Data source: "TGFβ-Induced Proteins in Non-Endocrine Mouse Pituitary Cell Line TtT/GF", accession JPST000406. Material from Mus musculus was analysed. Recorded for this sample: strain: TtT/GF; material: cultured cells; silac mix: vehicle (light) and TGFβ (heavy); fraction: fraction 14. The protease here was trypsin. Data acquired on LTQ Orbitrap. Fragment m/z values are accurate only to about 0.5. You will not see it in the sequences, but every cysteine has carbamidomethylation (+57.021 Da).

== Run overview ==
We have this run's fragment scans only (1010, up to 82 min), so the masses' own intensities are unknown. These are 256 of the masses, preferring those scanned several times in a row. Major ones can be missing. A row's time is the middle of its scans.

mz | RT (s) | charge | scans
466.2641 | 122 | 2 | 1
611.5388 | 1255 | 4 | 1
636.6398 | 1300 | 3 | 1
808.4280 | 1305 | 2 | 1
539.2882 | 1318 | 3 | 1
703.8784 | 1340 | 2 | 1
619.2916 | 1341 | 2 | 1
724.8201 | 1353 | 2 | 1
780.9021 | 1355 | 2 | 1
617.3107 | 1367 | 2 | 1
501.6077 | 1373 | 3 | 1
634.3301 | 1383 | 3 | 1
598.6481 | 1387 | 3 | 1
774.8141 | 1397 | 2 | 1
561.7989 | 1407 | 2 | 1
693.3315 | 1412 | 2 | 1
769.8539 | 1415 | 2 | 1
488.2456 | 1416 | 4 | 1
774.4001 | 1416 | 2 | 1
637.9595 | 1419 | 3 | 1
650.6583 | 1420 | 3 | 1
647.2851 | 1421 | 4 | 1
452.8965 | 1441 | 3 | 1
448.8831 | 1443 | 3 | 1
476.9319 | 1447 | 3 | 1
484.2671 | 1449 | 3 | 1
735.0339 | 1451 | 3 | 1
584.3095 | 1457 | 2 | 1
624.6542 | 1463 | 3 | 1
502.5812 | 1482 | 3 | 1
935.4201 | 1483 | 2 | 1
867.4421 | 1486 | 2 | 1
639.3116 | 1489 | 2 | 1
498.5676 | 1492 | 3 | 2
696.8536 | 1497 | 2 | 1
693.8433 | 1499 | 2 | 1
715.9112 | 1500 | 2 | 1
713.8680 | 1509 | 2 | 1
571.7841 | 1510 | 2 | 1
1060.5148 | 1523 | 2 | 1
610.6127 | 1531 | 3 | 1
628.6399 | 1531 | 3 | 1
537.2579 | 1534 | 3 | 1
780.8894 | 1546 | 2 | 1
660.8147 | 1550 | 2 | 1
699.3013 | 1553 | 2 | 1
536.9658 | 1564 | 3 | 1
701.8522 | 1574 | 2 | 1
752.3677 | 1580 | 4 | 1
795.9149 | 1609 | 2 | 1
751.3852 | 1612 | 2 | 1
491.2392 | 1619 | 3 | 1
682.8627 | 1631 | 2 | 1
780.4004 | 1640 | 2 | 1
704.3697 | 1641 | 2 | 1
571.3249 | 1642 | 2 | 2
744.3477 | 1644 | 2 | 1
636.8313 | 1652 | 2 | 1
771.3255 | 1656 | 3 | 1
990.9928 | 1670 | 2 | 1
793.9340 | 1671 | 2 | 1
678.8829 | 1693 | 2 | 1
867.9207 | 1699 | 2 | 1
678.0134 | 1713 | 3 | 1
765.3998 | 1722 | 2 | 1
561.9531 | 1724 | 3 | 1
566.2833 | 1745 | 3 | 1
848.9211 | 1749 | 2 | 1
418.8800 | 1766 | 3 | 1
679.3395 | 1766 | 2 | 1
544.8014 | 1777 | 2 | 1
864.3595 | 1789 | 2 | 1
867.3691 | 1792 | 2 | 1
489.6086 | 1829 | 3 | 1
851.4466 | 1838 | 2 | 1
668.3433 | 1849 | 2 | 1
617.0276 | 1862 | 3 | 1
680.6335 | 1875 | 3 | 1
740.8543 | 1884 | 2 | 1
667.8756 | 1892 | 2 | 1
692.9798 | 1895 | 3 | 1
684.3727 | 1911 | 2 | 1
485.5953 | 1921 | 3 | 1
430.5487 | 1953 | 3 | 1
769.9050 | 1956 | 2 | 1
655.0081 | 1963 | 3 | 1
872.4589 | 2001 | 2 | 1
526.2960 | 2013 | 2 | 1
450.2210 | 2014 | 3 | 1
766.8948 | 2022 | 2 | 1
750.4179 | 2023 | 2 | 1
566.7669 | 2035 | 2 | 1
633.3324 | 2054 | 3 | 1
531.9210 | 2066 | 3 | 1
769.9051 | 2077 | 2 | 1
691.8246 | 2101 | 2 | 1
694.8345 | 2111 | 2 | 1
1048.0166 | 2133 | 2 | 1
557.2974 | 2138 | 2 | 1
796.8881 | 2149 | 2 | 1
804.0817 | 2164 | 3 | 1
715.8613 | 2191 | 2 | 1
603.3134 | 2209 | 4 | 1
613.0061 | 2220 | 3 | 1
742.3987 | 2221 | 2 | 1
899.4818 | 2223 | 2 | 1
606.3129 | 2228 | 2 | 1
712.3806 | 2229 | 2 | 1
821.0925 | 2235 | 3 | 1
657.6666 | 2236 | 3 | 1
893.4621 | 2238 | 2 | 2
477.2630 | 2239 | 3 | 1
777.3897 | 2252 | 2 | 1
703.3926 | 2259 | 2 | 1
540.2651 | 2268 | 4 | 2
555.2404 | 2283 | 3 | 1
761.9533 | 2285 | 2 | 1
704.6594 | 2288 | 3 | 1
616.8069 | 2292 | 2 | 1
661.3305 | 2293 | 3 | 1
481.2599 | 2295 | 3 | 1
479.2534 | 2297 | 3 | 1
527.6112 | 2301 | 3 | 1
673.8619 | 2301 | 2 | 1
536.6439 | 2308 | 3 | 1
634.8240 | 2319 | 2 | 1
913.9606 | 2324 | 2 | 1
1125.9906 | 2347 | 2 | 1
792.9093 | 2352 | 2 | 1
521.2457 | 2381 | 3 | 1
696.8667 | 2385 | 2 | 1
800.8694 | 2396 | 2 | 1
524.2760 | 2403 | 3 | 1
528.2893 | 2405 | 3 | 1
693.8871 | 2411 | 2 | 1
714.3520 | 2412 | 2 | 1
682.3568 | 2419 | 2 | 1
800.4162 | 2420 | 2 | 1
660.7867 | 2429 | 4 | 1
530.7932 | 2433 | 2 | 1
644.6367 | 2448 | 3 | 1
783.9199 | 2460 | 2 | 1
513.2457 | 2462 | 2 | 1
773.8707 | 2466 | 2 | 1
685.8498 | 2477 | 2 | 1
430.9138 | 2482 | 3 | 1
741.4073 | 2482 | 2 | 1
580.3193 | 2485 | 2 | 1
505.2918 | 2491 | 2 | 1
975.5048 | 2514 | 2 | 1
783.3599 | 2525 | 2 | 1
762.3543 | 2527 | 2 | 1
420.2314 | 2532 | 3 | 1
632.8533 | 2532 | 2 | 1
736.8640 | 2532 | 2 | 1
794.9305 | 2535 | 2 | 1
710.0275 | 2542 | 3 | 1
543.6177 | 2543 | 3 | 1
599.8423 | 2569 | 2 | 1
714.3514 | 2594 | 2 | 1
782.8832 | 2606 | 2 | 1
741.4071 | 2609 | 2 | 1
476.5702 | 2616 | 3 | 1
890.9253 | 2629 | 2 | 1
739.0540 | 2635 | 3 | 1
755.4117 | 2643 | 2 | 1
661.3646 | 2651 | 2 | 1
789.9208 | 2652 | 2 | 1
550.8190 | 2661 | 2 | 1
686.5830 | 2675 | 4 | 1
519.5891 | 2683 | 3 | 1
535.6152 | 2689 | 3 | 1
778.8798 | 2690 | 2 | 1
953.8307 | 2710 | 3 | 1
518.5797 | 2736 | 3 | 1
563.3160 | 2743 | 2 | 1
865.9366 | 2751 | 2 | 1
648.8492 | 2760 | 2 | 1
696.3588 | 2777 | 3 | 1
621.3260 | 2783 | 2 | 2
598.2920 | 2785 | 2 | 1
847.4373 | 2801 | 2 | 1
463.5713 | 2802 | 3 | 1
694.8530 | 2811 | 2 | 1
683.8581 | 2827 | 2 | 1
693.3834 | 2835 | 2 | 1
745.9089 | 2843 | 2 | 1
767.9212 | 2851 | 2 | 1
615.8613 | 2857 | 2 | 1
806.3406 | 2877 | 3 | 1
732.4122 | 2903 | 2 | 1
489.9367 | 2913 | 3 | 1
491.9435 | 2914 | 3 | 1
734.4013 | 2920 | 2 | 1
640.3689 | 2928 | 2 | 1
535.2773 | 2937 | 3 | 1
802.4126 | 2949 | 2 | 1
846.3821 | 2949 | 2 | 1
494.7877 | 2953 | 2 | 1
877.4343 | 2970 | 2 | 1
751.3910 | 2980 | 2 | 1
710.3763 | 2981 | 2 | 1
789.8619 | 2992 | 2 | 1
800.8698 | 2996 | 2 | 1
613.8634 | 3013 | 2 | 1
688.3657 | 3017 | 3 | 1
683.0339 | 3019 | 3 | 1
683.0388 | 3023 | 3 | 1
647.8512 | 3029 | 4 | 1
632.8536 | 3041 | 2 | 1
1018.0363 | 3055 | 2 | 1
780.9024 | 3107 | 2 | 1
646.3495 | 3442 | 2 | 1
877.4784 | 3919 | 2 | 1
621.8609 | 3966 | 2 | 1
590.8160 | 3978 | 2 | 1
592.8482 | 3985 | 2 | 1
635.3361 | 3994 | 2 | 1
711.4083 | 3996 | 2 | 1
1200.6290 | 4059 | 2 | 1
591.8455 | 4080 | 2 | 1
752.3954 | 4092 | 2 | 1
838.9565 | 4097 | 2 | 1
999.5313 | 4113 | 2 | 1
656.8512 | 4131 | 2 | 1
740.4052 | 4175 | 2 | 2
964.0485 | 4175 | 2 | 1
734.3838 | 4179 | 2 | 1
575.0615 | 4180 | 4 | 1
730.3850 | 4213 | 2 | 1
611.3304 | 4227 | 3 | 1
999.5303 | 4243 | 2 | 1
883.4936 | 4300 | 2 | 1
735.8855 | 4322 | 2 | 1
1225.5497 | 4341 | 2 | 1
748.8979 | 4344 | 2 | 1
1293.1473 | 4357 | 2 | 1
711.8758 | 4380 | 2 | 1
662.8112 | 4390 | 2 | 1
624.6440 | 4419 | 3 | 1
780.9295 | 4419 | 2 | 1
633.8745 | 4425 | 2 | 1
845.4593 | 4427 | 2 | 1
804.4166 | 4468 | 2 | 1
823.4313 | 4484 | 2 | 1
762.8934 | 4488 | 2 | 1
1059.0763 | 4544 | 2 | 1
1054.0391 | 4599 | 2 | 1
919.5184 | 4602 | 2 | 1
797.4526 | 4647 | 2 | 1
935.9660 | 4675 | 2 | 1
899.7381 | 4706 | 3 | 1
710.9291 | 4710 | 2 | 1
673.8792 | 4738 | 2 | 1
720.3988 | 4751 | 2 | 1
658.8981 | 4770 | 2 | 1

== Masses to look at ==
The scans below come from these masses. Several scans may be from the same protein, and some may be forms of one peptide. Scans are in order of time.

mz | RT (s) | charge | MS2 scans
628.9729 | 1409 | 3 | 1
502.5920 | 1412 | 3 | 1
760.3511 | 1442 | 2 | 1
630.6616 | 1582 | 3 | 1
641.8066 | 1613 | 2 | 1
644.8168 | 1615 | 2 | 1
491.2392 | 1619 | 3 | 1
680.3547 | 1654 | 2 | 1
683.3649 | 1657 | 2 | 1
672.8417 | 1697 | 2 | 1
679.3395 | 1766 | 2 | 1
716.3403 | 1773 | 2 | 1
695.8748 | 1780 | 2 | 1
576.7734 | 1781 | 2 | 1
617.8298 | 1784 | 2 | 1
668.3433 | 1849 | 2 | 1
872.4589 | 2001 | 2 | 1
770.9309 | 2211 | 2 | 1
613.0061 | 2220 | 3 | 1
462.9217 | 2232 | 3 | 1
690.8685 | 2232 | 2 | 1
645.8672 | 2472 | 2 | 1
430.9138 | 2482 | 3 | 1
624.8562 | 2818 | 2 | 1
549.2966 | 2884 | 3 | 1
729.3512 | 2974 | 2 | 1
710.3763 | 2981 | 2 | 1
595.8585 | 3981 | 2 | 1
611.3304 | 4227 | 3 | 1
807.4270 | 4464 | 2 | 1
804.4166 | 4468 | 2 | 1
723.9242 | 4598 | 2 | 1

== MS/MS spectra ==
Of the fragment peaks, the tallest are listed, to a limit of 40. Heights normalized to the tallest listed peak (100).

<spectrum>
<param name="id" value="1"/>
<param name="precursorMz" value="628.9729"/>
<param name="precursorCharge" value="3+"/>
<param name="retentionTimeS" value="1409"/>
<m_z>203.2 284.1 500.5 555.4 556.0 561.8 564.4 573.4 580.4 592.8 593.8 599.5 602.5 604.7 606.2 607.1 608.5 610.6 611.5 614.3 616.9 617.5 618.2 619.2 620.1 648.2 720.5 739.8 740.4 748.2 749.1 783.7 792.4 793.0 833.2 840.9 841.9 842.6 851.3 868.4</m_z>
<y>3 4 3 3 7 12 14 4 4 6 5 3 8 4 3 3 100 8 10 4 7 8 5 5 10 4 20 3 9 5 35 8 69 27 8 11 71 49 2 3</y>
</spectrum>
First choice: TTVSGPSHSYQGSQDLSK(+6.02) (90%)
Annotated peaks: {"203.2": "b2", "284.1": "b3-H2O", "561.8": "y16+++", "564.4": "b11-H2O++", "573.4": "b11++", "720.5": "y13++", "740.4": "y7", "749.1": "y14++", "792.4": "y15++", "833.2": "y16-H2O++ or y16-NH3++", "841.9": "y16++", "868.4": "y8"}

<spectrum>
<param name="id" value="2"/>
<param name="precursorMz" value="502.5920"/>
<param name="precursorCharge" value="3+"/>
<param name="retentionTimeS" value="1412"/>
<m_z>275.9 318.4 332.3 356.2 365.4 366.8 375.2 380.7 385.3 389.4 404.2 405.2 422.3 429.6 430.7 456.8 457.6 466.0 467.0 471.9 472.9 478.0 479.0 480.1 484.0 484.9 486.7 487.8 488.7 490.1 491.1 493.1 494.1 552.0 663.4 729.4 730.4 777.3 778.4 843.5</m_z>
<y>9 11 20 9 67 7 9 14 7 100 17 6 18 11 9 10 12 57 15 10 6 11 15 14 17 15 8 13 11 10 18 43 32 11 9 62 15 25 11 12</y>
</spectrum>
First choice: HFHQLNPEVTQR (90%)
Annotated peaks: {"275.9": "b4++", "332.3": "b5++", "365.4": "y6++", "389.4": "b6++", "404.2": "y3", "405.2": "y3 M+1", "422.3": "y7++ or b3", "479.0": "y8++", "552.0": "b9++", "663.4": "b5", "729.4": "y6", "730.4": "y6 M+1", "777.3": "b6", "778.4": "b6 M+1", "843.5": "y7"}

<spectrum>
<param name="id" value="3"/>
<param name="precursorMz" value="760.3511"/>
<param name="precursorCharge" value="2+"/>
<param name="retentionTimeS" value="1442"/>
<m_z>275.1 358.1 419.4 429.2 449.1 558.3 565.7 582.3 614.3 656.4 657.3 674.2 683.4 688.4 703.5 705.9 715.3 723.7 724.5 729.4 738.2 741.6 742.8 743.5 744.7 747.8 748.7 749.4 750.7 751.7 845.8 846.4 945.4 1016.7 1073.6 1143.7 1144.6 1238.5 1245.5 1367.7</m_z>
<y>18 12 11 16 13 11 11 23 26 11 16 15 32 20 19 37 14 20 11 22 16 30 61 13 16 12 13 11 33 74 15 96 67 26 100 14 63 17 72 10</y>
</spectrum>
First choice: NCTAGAVYTYHEK(+6.02) (99%)
Annotated peaks: {"275.1": "b2", "358.1": "b3-H2O", "419.4": "y3", "429.2": "b4-H2O", "558.3": "b6-NH3", "582.3": "y4", "656.4": "b7-H2O", "657.3": "b7-NH3", "674.2": "b7", "683.4": "y5", "703.5": "y12++", "751.7": "prec-H2O++", "846.4": "y6", "945.4": "y7", "1016.7": "y8", "1073.6": "y9", "1144.6": "y10", "1238.5": "b11", "1245.5": "y11", "1367.7": "b12"}

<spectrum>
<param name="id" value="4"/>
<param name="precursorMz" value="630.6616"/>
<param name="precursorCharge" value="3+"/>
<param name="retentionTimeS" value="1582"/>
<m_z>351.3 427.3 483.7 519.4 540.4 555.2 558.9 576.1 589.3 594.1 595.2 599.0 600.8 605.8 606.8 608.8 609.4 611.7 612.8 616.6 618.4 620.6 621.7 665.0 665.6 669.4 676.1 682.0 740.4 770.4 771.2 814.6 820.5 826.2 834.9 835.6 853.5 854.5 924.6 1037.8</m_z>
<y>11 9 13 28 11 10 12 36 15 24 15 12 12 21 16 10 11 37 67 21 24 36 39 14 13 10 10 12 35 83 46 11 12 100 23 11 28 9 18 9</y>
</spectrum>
First choice: SK(+6.02)EPNPGHLAIAQCEAR(+6.02) (99%)
Annotated peaks: {"351.3": "b3", "427.3": "b8++ or y7++", "483.7": "b9++", "519.4": "y9++ or b10++", "576.1": "b11++", "611.7": "b12++", "616.6": "y11++", "665.0": "y12++", "669.4": "y5", "740.4": "y6", "770.4": "y14++", "826.2": "y15-H2O++", "834.9": "y15++", "853.5": "y7 or b8", "924.6": "y8", "1037.8": "y9 or b10"}

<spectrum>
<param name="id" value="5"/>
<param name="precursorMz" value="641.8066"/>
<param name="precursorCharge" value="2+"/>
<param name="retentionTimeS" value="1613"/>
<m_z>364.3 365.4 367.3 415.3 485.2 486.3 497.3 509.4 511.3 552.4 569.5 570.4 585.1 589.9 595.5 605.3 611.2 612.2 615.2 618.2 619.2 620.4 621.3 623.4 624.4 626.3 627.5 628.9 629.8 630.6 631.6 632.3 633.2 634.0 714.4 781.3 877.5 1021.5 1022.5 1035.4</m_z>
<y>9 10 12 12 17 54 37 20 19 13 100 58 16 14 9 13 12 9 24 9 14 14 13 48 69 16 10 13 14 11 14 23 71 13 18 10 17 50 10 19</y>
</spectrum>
First choice: NFGSYVTHETK (99%)
Annotated peaks: {"511.3": "y9++", "585.1": "y10++", "615.2": "y5", "633.2": "prec-H2O++", "714.4": "y6", "877.5": "y7", "1021.5": "y9", "1022.5": "y9 M+1", "1035.4": "b9"}

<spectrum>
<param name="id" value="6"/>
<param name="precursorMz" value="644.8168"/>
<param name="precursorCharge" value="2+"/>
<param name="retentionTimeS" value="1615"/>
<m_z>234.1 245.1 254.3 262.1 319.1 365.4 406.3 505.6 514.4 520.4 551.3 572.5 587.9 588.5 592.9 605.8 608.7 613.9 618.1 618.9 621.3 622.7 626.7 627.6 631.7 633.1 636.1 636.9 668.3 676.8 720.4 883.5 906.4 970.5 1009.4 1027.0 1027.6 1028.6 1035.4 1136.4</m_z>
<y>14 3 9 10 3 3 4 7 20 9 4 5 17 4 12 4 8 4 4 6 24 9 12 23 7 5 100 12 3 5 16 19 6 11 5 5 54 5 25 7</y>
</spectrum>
Compared with scan 5, this peptide measures about 6.02 Da heavier. Recurring here: that scan's b9. Shifted by that mass, divided by the ion's charge: scan 5's y5 to 621.3, y6 to 720.4, y7 to 883.5, y9 to 1027.6, y9++ to 514.4.
First choice: NFGSYVTHETK(+6.02) (99%)
Annotated peaks: {"234.1": "a2", "245.1": "b2-NH3", "254.3": "y2", "262.1": "b2", "319.1": "b3", "406.3": "b4", "514.4": "y9++", "520.4": "y4", "551.3": "b5-H2O", "587.9": "y10++", "621.3": "y5", "636.1": "prec-H2O++", "668.3": "b6", "720.4": "y6", "883.5": "y7", "906.4": "b8", "970.5": "y8", "1027.6": "y9", "1028.6": "y9 M+1", "1035.4": "b9", "1136.4": "b10"}

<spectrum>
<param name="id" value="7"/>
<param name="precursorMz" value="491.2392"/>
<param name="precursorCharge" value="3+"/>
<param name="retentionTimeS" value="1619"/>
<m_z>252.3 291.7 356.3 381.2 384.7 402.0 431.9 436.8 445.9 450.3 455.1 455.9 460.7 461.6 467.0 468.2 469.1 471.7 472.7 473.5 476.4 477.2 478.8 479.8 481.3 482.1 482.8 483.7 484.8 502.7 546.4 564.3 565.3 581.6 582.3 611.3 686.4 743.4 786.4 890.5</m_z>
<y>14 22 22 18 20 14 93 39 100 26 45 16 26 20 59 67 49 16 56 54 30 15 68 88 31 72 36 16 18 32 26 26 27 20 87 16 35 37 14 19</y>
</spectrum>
First choice: YSHGAGLGFNSEAR(+6.02) (99%)
Annotated peaks: {"252.3": "y2", "291.7": "y5++", "381.2": "y3", "384.7": "y7-H2O++", "445.9": "b9++", "450.3": "y8++ or y4-H2O", "468.2": "y4", "478.8": "y9++", "502.7": "b10++", "546.4": "b11++", "564.3": "y5-H2O", "565.3": "y5-NH3", "582.3": "y5", "686.4": "b7", "743.4": "b8", "786.4": "y7", "890.5": "b9"}

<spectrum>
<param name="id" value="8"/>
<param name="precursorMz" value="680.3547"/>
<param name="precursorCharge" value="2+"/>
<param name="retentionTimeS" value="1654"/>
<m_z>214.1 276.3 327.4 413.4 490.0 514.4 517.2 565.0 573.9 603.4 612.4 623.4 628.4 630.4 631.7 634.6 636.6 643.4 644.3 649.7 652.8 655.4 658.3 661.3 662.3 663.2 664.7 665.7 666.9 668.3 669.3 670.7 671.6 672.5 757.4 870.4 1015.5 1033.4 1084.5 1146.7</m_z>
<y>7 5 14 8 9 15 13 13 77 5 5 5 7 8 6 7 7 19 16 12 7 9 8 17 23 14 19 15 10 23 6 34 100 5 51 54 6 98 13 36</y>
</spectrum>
First choice: NVIYINETHTR (99%)
Annotated peaks: {"214.1": "b2", "276.3": "y2", "327.4": "b3", "413.4": "y3", "490.0": "b4", "514.4": "y4", "517.2": "y8++", "565.0": "y9-H2O++", "573.9": "y9++", "603.4": "b5", "623.4": "y10++", "643.4": "y5", "671.6": "prec-H2O++", "757.4": "y6", "870.4": "y7", "1015.5": "y8-H2O", "1033.4": "y8", "1084.5": "b9", "1146.7": "y9"}

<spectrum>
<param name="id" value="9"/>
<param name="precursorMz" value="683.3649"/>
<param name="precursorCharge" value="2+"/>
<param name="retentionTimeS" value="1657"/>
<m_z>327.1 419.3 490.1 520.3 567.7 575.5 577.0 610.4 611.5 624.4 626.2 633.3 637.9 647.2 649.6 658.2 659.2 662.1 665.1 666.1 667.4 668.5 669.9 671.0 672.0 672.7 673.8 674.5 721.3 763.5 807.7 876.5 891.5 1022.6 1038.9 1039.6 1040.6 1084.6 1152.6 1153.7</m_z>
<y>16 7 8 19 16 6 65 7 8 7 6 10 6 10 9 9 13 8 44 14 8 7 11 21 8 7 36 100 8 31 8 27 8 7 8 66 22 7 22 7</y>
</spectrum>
Against scan 8, the neutral mass is about 6.02 Da heavier. Recurring here: that scan's b3, b4 and b9. Shifted by that mass: scan 8's y3 to 419.3, y4 to 520.3, y6 to 763.5, y7 to 876.5, y8 to 1039.6.
First choice: NVIYINETHTR(+6.02) (99%)
Annotated peaks: {"327.1": "b3", "419.3": "y3", "490.1": "b4", "520.3": "y4", "575.5": "a5", "577.0": "y9++", "674.5": "prec-H2O++", "763.5": "y6", "876.5": "y7", "1022.6": "y8-NH3", "1039.6": "y8", "1040.6": "y8 M+1", "1084.6": "b9", "1152.6": "y9", "1153.7": "y9 M+1"}

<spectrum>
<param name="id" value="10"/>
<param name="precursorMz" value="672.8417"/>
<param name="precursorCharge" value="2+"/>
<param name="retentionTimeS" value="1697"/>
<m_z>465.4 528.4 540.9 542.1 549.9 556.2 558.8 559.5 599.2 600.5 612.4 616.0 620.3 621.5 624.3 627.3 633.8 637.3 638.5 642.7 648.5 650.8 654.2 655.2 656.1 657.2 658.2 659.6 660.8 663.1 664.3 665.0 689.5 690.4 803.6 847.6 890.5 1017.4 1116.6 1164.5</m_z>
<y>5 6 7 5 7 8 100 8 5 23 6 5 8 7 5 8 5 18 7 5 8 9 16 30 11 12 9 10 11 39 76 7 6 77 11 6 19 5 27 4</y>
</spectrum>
First choice: NNPESLPQHFR(+6.02) (99%)
Annotated peaks: {"465.4": "y3", "549.9": "y9-H2O++", "558.8": "y9++", "616.0": "y10++", "627.3": "a6", "637.3": "b6-H2O", "638.5": "b6-H2O M+1", "664.3": "prec-H2O++", "690.4": "y5", "803.6": "y6", "890.5": "y7", "1017.4": "b9", "1116.6": "y9", "1164.5": "b10"}

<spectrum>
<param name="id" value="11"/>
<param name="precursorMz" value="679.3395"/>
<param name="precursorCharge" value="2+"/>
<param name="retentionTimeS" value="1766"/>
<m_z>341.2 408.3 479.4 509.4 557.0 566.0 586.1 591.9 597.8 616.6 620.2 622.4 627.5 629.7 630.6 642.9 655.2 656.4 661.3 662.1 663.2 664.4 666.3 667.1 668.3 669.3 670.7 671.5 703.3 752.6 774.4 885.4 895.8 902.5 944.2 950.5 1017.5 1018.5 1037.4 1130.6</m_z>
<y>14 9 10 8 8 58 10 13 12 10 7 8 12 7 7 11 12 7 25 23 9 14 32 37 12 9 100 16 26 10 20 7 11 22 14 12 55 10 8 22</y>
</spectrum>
First choice: NLLDQASHASSSK (99%)
Annotated peaks: {"341.2": "b3", "408.3": "y4", "479.4": "y5", "509.4": "y10++", "566.0": "y11++", "622.4": "y12++", "655.2": "b6", "656.4": "b6 M+1", "670.7": "prec-H2O++", "703.3": "y7", "774.4": "y8", "885.4": "y9-NH3", "902.5": "y9", "950.5": "b9", "1017.5": "y10", "1018.5": "y10 M+1", "1130.6": "y11"}

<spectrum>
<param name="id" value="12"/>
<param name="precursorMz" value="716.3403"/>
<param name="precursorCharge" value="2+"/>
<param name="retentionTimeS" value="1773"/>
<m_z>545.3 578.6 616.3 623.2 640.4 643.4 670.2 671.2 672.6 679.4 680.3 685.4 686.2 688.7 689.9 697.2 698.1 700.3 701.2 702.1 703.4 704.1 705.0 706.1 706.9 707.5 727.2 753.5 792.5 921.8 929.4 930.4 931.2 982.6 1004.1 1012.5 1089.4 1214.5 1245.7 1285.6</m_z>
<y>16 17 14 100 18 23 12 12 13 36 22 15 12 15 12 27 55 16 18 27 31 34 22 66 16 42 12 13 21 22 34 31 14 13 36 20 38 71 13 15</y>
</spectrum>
First choice: SVGVCHLCVSDAK (99%)
Annotated peaks: {"545.3": "y9++", "623.2": "y11++", "640.4": "b6", "643.4": "b12++", "679.4": "y6", "707.5": "prec-H2O++", "792.5": "y7", "929.4": "y8", "1012.5": "b9", "1089.4": "y9", "1214.5": "b11", "1285.6": "b12"}

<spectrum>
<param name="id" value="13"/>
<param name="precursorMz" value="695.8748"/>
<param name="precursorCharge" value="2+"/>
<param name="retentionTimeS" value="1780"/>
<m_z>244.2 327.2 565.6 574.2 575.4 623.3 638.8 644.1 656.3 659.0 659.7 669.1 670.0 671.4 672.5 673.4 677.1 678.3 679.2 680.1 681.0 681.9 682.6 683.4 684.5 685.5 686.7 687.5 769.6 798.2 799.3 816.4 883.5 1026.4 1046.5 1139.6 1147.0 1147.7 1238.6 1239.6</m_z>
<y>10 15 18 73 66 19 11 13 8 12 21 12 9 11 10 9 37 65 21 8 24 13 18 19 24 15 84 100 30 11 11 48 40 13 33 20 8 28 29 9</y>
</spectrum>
First choice: NETYNGHPLLVK(+6.02) (99%)
Annotated peaks: {"244.2": "b2", "327.2": "b3-H2O", "574.2": "y10++", "638.8": "y11++", "686.7": "prec-H2O++", "769.6": "y7", "798.2": "b7-H2O", "799.3": "b7-NH3", "816.4": "b7", "883.5": "y8", "1026.4": "b9", "1046.5": "y9", "1139.6": "b10", "1147.7": "y10", "1238.6": "b11", "1239.6": "b11 M+1"}

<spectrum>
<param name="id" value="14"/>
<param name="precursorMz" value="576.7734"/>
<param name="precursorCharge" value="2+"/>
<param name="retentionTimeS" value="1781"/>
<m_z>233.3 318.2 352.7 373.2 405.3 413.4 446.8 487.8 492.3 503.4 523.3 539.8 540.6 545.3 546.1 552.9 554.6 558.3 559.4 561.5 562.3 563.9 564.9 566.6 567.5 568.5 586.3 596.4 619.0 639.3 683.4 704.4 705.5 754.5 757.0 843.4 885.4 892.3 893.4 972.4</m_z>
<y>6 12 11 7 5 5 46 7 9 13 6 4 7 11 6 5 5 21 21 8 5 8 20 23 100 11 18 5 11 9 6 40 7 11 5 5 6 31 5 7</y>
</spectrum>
First choice: FLGMHPCER(+6.02) (99%)
Annotated peaks: {"233.3": "a2", "318.2": "b3", "352.7": "y5++", "446.8": "y7++", "503.4": "y8++", "558.3": "a5", "586.3": "b5", "683.4": "b6", "704.4": "y5", "705.5": "y5 M+1", "843.4": "b7", "892.3": "y7", "893.4": "y7 M+1", "972.4": "b8"}

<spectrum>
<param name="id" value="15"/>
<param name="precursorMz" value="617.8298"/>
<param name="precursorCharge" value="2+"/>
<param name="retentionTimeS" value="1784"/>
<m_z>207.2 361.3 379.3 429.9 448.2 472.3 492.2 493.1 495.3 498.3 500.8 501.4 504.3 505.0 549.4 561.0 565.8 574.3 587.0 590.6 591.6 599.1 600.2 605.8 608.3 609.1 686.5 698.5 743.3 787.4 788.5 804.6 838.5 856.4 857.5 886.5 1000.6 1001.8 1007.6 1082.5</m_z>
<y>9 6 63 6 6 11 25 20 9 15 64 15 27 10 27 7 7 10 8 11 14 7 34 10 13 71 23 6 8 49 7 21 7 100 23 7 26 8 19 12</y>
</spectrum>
First choice: SFGGVTHGLPEK(+6.02) (99%)
Annotated peaks: {"207.2": "a2", "361.3": "y3-H2O", "379.3": "y3", "448.2": "b5", "472.3": "y9++", "492.2": "y4", "500.8": "y10++", "549.4": "y5 or b6", "574.3": "y11++", "609.1": "prec-H2O++", "686.5": "y6 or b7", "743.3": "b8", "787.4": "y7", "788.5": "y7 M+1", "838.5": "b9-H2O", "856.4": "b9", "857.5": "b9 M+1", "886.5": "y8", "1000.6": "y10", "1082.5": "b11"}

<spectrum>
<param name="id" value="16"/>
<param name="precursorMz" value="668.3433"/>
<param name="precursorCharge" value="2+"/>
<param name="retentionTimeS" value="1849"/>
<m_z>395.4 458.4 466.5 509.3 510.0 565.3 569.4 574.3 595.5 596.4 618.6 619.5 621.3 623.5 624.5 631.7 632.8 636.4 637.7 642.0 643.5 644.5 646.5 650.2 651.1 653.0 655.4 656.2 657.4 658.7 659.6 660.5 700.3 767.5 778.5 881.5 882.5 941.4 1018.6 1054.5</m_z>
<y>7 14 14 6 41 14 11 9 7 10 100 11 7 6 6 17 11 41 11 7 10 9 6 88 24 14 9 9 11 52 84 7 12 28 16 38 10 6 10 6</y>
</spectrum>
First choice: STEHNMGLALTR(+6.02) (99%)
Annotated peaks: {"395.4": "y3", "510.0": "y9++", "569.4": "b5", "574.3": "y10++", "636.4": "y6", "659.6": "prec-H2O++", "700.3": "b6", "767.5": "y7", "881.5": "y8", "882.5": "y8 M+1", "941.4": "b9", "1018.6": "y9", "1054.5": "b10"}

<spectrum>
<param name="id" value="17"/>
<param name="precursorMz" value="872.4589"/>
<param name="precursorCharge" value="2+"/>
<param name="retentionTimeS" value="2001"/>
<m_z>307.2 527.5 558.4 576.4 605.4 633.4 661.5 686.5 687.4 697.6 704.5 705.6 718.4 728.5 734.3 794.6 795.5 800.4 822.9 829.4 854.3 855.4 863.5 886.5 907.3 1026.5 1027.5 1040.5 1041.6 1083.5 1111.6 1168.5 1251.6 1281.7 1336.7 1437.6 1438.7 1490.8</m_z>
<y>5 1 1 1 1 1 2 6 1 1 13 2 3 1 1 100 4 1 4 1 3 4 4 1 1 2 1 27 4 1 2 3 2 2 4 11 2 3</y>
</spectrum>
First choice: VGPPGPAGAPGPAGPAGEPGK(+6.02) (99%)
Annotated peaks: {"307.2": "y3", "661.5": "y7", "686.5": "b9-H2O", "687.4": "b9-H2O M+1", "704.5": "b9", "705.6": "b9 M+1", "718.4": "y8", "794.6": "y19++", "822.9": "y20++", "863.5": "prec-H2O++", "1026.5": "b13", "1027.5": "b13 M+1", "1040.5": "y12", "1041.6": "y12 M+1", "1083.5": "b14", "1168.5": "y14", "1251.6": "b16", "1336.7": "y16", "1437.6": "b18", "1438.7": "b18 M+1", "1490.8": "y18"}

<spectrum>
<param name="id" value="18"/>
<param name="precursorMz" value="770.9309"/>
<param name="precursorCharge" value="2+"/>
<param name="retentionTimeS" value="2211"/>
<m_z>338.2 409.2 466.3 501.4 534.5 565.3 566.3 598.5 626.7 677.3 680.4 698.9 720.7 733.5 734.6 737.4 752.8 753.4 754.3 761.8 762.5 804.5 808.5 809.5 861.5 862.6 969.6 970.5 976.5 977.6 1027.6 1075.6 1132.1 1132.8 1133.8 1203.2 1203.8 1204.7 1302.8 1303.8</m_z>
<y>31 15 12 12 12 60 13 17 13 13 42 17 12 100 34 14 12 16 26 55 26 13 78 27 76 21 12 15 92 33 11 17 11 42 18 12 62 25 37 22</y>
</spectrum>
First choice: THVAGVDGAPASVVVR(+6.02) (99%)
Annotated peaks: {"338.2": "b3", "409.2": "b4", "466.3": "b5", "565.3": "b6 or y5", "680.4": "b7", "720.7": "y15++", "733.5": "y7", "734.6": "y7 M+1", "737.4": "b8", "761.8": "prec-H2O++", "804.5": "y8", "808.5": "b9", "809.5": "b9 M+1", "861.5": "y9", "862.6": "y9 M+1", "976.5": "y10", "977.6": "y10 M+1", "1075.6": "y11", "1132.8": "y12", "1133.8": "y12 M+1", "1203.8": "y13", "1204.7": "y13 M+1", "1302.8": "y14", "1303.8": "y14 M+1"}

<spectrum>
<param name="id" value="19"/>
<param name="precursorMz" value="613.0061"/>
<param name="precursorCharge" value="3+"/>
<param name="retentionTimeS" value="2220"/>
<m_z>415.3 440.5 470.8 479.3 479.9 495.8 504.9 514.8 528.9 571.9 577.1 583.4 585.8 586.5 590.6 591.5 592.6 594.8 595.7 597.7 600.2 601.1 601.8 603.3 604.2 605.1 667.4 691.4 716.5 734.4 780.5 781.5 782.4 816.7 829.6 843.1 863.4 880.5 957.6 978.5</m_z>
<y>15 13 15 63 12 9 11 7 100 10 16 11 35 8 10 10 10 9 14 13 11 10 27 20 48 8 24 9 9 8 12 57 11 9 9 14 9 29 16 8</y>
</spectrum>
First choice: K(+6.02)AHLMEIQVNGGTVAEK(+6.02) (99%)
Annotated peaks: {"415.3": "b7++", "479.3": "b8++", "495.8": "b14+++ or y10-H2O++", "504.9": "y10++", "528.9": "b9++", "585.8": "b10++", "667.4": "y7", "691.4": "y13++", "716.5": "b6", "781.5": "y8", "782.4": "y8 M+1", "816.7": "y15++", "829.6": "b7", "843.1": "b16++ or y16-H2O++", "880.5": "y9", "957.6": "b8"}

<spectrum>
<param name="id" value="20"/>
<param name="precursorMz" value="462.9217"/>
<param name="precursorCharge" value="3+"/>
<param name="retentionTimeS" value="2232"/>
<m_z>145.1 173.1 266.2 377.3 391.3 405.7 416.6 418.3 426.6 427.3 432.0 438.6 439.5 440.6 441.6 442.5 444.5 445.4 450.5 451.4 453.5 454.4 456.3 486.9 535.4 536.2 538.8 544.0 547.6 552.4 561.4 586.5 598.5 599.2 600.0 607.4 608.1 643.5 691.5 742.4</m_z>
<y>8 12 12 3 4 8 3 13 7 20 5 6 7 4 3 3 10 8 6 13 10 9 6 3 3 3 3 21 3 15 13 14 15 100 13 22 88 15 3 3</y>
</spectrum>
First choice: TAQNHPMLVELK(+6.02) (99%)
Annotated peaks: {"145.1": "a2", "173.1": "b2", "266.2": "y2", "377.3": "y3-H2O", "418.3": "y7++", "486.9": "y8++", "544.0": "y9++", "552.4": "b5 or b10-H2O++", "561.4": "b10++", "599.2": "y10-H2O++ or y10-NH3++", "607.4": "y5", "608.1": "y10++", "643.5": "y11++"}

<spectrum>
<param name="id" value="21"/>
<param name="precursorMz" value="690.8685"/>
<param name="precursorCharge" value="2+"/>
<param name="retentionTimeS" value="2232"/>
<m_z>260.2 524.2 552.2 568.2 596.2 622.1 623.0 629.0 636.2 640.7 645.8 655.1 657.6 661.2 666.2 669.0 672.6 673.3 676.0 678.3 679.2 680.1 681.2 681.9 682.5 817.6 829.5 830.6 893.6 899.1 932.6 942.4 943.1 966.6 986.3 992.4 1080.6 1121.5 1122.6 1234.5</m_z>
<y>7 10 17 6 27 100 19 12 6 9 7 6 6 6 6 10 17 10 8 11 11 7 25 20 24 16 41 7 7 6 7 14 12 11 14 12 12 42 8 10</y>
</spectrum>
First choice: TAQNHPMLVELK (99%)
Annotated peaks: {"260.2": "y2", "524.2": "a5", "552.2": "b5", "681.9": "prec-H2O++", "829.5": "y7", "830.6": "y7 M+1", "893.6": "b8", "966.6": "y8", "992.4": "b9", "1080.6": "y9", "1121.5": "b10", "1122.6": "b10 M+1", "1234.5": "b11"}

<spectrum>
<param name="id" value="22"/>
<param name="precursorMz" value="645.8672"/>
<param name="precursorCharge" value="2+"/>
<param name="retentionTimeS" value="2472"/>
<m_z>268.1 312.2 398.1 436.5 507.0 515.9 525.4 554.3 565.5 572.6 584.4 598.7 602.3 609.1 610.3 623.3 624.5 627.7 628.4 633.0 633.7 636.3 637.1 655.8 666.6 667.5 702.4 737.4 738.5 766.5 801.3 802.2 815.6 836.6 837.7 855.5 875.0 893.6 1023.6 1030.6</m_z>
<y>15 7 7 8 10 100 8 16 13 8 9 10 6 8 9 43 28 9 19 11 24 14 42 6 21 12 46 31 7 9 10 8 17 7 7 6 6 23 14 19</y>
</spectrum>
First choice: FLHGVIVAADSR(+6.02) (99%)
Annotated peaks: {"268.1": "y2", "398.1": "b3", "515.9": "y10++", "525.4": "y5", "554.3": "b5", "572.6": "y11++", "637.1": "prec-H2O++", "737.4": "y7", "766.5": "b7", "836.6": "y8", "893.6": "y9", "1023.6": "b10", "1030.6": "y10"}

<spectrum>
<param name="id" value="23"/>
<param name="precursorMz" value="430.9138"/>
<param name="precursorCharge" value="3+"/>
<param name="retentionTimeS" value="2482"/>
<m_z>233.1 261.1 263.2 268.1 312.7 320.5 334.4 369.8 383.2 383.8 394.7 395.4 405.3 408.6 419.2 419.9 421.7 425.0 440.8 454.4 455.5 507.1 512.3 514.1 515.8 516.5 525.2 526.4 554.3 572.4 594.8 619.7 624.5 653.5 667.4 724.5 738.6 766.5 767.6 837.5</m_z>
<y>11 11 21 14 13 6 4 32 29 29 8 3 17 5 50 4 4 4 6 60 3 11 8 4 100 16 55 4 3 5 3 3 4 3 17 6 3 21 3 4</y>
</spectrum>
Same neutral mass as scan 22, in a different charge state and at about the same time. Shared peaks include that scan's b5, b7, y2, y5, y10++ and y11++.
First choice: FLHGVIVAADSR(+6.02) (99%)
Annotated peaks: {"233.1": "a2", "261.1": "b2", "263.2": "y5++", "268.1": "y2", "312.7": "y6++", "334.4": "b6++", "383.2": "y3", "383.8": "b7++", "419.2": "b8++ or y8++", "454.4": "b9++ or y4", "512.3": "b10++", "515.8": "y10++", "525.2": "y5", "526.4": "y5 M+1", "554.3": "b5", "572.4": "y11++", "667.4": "b6", "766.5": "b7", "767.6": "b7 M+1", "837.5": "b8"}

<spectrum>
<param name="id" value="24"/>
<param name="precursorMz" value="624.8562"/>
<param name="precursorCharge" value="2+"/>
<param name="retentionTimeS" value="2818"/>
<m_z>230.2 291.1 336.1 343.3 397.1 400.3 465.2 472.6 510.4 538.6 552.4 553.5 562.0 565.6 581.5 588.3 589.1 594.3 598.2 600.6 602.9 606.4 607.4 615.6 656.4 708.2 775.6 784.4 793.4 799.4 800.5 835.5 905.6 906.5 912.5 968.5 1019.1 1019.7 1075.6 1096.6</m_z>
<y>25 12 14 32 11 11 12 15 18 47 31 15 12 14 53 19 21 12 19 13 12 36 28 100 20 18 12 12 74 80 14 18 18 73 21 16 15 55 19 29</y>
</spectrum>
First choice: TQIIHDFLQK(+6.02) (99%)
Annotated peaks: {"230.2": "b2", "343.3": "b3", "510.4": "y8++", "615.6": "prec-H2O++", "656.4": "y5", "793.4": "y6", "906.5": "y7", "968.5": "b8", "1019.7": "y8", "1096.6": "b9"}

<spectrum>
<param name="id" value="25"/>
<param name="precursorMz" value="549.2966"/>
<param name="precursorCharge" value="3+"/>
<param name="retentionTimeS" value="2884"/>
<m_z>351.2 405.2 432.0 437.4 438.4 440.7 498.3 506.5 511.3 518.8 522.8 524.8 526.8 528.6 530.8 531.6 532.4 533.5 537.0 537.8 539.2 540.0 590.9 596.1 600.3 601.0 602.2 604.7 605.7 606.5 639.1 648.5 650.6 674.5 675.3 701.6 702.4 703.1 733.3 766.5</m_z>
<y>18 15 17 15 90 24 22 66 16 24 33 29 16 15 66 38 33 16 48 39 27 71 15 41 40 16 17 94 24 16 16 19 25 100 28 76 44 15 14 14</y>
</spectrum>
First choice: TPLHAAAFADNVSGLR(+6.02) (99%)
Annotated peaks: {"351.2": "y3", "405.2": "b8++", "438.4": "y4", "440.7": "b9++", "498.3": "b10++", "528.6": "y10++", "604.7": "b12++", "648.5": "b13++", "733.3": "b15++", "766.5": "y7"}

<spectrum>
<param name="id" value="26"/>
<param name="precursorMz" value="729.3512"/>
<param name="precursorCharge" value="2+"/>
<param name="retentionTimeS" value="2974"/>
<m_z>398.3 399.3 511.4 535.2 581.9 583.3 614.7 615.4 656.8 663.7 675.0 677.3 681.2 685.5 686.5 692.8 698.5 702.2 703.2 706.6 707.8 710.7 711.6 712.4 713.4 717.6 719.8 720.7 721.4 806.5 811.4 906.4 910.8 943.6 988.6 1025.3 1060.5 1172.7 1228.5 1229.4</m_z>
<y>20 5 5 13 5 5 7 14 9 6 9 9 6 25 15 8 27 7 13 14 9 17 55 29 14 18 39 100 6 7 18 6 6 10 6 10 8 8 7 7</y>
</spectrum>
First choice: NNGFDVLYHNMK(+6.02) (99%)
Annotated peaks: {"398.3": "y3", "399.3": "y3 M+1", "535.2": "y4", "615.4": "y10++", "681.2": "y5-NH3", "698.5": "y5", "720.7": "prec-H2O++", "811.4": "y6", "906.4": "b8-NH3", "1025.3": "y8", "1060.5": "b9", "1172.7": "y9"}

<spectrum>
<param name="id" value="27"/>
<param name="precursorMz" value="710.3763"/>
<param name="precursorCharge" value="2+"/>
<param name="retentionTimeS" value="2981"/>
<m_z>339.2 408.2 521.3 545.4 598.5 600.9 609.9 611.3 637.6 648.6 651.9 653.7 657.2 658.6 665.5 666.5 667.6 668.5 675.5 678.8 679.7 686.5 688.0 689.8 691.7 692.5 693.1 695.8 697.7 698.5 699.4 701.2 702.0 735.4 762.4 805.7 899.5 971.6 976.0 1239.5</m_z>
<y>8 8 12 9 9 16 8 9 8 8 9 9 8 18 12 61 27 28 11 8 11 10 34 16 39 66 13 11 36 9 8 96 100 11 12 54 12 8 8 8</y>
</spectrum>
First choice: NSENGIHFLLNR(+6.02) (99%)
Annotated peaks: {"408.2": "y3", "521.3": "y4", "545.4": "y9++", "609.9": "y10++", "653.7": "y11++", "668.5": "y5", "701.2": "prec-H2O++", "735.4": "b7-NH3", "805.7": "y6", "899.5": "b8", "1239.5": "b11"}

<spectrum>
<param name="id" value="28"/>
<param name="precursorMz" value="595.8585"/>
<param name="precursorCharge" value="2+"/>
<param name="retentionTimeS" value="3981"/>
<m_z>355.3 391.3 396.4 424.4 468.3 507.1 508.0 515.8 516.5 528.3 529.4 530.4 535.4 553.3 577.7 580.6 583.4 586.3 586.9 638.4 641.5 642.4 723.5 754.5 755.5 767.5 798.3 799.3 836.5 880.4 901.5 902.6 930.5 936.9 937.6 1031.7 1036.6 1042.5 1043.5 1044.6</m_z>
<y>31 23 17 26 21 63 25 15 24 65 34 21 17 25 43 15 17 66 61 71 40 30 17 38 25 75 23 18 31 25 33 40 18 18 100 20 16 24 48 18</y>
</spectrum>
First choice: GPVGLEGLLTTK(+6.02) (99%)
Annotated peaks: {"355.3": "y3", "424.4": "b5", "468.3": "y4", "535.4": "b6-H2O", "553.3": "b6", "586.9": "prec-H2O++", "638.4": "y6", "723.5": "b8", "767.5": "y7", "836.5": "b9", "937.6": "y9", "1036.6": "y10"}

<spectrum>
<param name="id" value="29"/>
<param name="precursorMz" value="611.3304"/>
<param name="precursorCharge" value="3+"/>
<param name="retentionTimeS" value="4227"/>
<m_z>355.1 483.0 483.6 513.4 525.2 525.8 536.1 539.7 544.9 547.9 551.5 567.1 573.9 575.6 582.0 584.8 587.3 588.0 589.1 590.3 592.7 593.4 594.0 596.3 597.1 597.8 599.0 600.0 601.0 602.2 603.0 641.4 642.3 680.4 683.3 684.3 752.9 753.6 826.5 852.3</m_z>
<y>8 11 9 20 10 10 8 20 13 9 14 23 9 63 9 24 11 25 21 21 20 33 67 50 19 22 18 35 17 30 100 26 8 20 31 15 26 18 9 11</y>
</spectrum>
First choice: APGEQTVPALNLQNAFR(+6.02) (90%)
Annotated peaks: {"355.1": "b4", "513.4": "y4", "575.6": "y10++", "596.3": "b12++", "641.4": "y5", "642.3": "y5 M+1", "683.3": "b7", "684.3": "b7 M+1", "752.9": "b15++", "826.5": "b16++"}

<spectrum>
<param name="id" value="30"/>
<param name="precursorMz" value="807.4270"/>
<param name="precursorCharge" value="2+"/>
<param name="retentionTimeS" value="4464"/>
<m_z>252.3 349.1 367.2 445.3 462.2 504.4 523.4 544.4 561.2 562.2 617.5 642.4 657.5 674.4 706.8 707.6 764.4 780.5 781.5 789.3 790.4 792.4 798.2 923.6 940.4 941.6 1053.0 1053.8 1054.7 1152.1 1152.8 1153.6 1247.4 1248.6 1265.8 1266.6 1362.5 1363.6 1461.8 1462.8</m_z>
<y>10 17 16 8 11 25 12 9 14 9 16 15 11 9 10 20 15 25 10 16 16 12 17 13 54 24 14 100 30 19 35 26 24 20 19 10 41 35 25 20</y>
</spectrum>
First choice: SNFLVLCYLHDVK(+6.02) (99%)
Annotated peaks: {"252.3": "y2", "349.1": "b3", "367.2": "y3", "445.3": "b4-NH3", "462.2": "b4", "504.4": "y4", "544.4": "b5-NH3", "561.2": "b5", "617.5": "y5", "657.5": "b6-NH3", "674.4": "b6", "706.8": "y11++", "780.5": "y6", "781.5": "y6 M+1", "940.4": "y7", "941.6": "y7 M+1", "1053.8": "y8", "1054.7": "y8 M+1", "1152.8": "y9", "1153.6": "y9 M+1", "1265.8": "y10", "1362.5": "b11", "1363.6": "b11 M+1", "1461.8": "b12", "1462.8": "b12 M+1"}

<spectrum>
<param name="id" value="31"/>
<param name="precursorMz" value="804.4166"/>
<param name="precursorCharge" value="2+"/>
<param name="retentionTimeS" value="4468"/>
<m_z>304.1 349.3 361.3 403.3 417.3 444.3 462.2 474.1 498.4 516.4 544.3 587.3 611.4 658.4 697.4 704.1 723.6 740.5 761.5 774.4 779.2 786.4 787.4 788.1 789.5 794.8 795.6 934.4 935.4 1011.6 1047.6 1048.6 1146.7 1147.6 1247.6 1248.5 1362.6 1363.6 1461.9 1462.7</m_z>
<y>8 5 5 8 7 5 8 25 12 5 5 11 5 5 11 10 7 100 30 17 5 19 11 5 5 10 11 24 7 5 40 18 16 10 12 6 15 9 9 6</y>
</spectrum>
Compared with scan 30, this peptide measures about 6.02 Da lighter. The peaks in common include scan 30's b3, b4, b11 and b12. Moved by the same mass: scan 30's y3 to 361.3, y4 to 498.4, y5 to 611.4, y6 to 774.4, y7 to 934.4.
First choice: SNFLVLCYLHDVK (99%)
Annotated peaks: {"349.3": "b3", "361.3": "y3", "444.3": "b4-H2O", "462.2": "b4", "498.4": "y4", "544.3": "b5-NH3", "611.4": "y5", "704.1": "y11++", "774.4": "y6", "795.6": "prec-H2O++", "934.4": "y7", "935.4": "y7 M+1", "1047.6": "y8", "1048.6": "y8 M+1", "1146.7": "y9", "1147.6": "y9 M+1", "1247.6": "b10", "1248.5": "b10 M+1", "1362.6": "b11", "1363.6": "b11 M+1", "1461.9": "b12", "1462.7": "b12 M+1"}

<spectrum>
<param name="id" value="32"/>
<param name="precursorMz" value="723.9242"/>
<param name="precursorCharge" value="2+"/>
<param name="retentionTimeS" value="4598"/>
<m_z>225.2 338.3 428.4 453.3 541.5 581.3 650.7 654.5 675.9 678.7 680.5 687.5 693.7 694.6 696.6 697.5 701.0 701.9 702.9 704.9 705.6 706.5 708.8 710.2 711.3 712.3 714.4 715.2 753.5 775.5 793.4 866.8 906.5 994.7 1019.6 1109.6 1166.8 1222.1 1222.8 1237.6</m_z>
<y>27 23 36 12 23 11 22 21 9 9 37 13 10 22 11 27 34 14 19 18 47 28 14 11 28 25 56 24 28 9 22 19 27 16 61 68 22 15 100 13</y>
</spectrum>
First choice: SHIDQLVLIFAGK(+6.02) (99%)
Annotated peaks: {"225.2": "b2", "338.3": "b3", "428.4": "y4", "453.3": "b4", "541.5": "y5", "581.3": "b5", "654.5": "y6", "680.5": "y12++", "694.6": "b6", "753.5": "y7", "775.5": "b7-H2O", "793.4": "b7", "866.8": "y8", "906.5": "b8", "994.7": "y9", "1019.6": "b9", "1109.6": "y10", "1166.8": "b10", "1222.8": "y11", "1237.6": "b11"}

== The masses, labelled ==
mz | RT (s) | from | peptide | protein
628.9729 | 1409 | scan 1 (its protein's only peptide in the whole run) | TTVSGPSHSYQGSQDLSK(+6.02) | Dhrs13 (rests on one peptide)
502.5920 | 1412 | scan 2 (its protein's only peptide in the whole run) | HFHQLNPEVTQR | Pmf1 (rests on one peptide)
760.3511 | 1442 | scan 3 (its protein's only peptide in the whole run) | NCTAGAVYTYHEK(+6.02) | Nosip (rests on one peptide)
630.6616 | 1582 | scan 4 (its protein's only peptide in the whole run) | SK(+6.02)EPNPGHLAIAQCEAR(+6.02) | Sirt5 (rests on one peptide)
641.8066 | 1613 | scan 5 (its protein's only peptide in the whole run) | NFGSYVTHETK | Dynll1 (or a close relative) (rests on one peptide)
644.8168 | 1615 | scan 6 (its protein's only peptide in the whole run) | NFGSYVTHETK(+6.02) | Dynll1 (or a close relative) (rests on one peptide)
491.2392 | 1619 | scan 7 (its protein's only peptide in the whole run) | YSHGAGLGFNSEAR(+6.02) | Knop1 (rests on one peptide)
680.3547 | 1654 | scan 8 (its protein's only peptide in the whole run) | NVIYINETHTR | Gpam (rests on one peptide)
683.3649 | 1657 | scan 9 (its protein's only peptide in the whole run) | NVIYINETHTR(+6.02) | Gpam (rests on one peptide)
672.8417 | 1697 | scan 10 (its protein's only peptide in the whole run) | NNPESLPQHFR(+6.02) | Lima1 (rests on one peptide)
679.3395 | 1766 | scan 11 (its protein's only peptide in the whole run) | NLLDQASHASSSK | Trpm4 (rests on one peptide)
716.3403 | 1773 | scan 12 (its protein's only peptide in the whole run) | SVGVCHLCVSDAK | Akap13 (rests on one peptide)
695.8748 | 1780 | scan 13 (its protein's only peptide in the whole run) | NETYNGHPLLVK(+6.02) | Thoc2 (rests on one peptide)
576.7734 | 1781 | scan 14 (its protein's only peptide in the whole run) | FLGMHPCER(+6.02) | Copg1 (rests on one peptide)
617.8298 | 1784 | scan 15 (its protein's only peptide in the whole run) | SFGGVTHGLPEK(+6.02) | Acadvl (rests on one peptide)
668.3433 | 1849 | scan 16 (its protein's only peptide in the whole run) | STEHNMGLALTR(+6.02) | Mgat2 (rests on one peptide)
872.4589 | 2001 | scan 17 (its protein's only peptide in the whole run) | VGPPGPAGAPGPAGPAGEPGK(+6.02) | Col5a2 (rests on one peptide)
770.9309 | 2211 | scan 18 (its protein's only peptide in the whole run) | THVAGVDGAPASVVVR(+6.02) | Col7a1 (rests on one peptide)
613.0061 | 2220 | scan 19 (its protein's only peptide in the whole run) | K(+6.02)AHLMEIQVNGGTVAEK(+6.02) | Rpl3 (rests on one peptide)
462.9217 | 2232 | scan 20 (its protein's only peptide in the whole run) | TAQNHPMLVELK(+6.02) | Lsm4 (rests on one peptide)
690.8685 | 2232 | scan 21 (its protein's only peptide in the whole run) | TAQNHPMLVELK | Lsm4 (rests on one peptide)
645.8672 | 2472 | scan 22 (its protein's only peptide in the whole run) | FLHGVIVAADSR(+6.02) | Psmb5 (rests on one peptide)
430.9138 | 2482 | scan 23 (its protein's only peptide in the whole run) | FLHGVIVAADSR(+6.02) | Psmb5 (rests on one peptide)
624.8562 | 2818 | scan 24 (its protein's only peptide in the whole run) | TQIIHDFLQK(+6.02) | Lig3 (rests on one peptide)
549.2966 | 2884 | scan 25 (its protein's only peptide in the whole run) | TPLHAAAFADNVSGLR(+6.02) | Ankrd52 (rests on one peptide)
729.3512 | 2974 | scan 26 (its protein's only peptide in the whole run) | NNGFDVLYHNMK(+6.02) | Fcho2 (rests on one peptide)
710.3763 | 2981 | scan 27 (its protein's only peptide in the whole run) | NSENGIHFLLNR(+6.02) | Grsf1 (rests on one peptide)
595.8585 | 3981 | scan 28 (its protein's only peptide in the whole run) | GPVGLEGLLTTK(+6.02) | Aldh18a1 (rests on one peptide)
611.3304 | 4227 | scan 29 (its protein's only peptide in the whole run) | APGEQTVPALNLQNAFR(+6.02) | Supt16h (rests on one peptide)
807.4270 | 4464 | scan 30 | SNFLVLCYLHDVK(+6.02) | Prep
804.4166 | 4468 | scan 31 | SNFLVLCYLHDVK | Prep
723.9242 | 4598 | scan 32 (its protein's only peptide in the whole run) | SHIDQLVLIFAGK(+6.02) | Ubqln1 (rests on one peptide)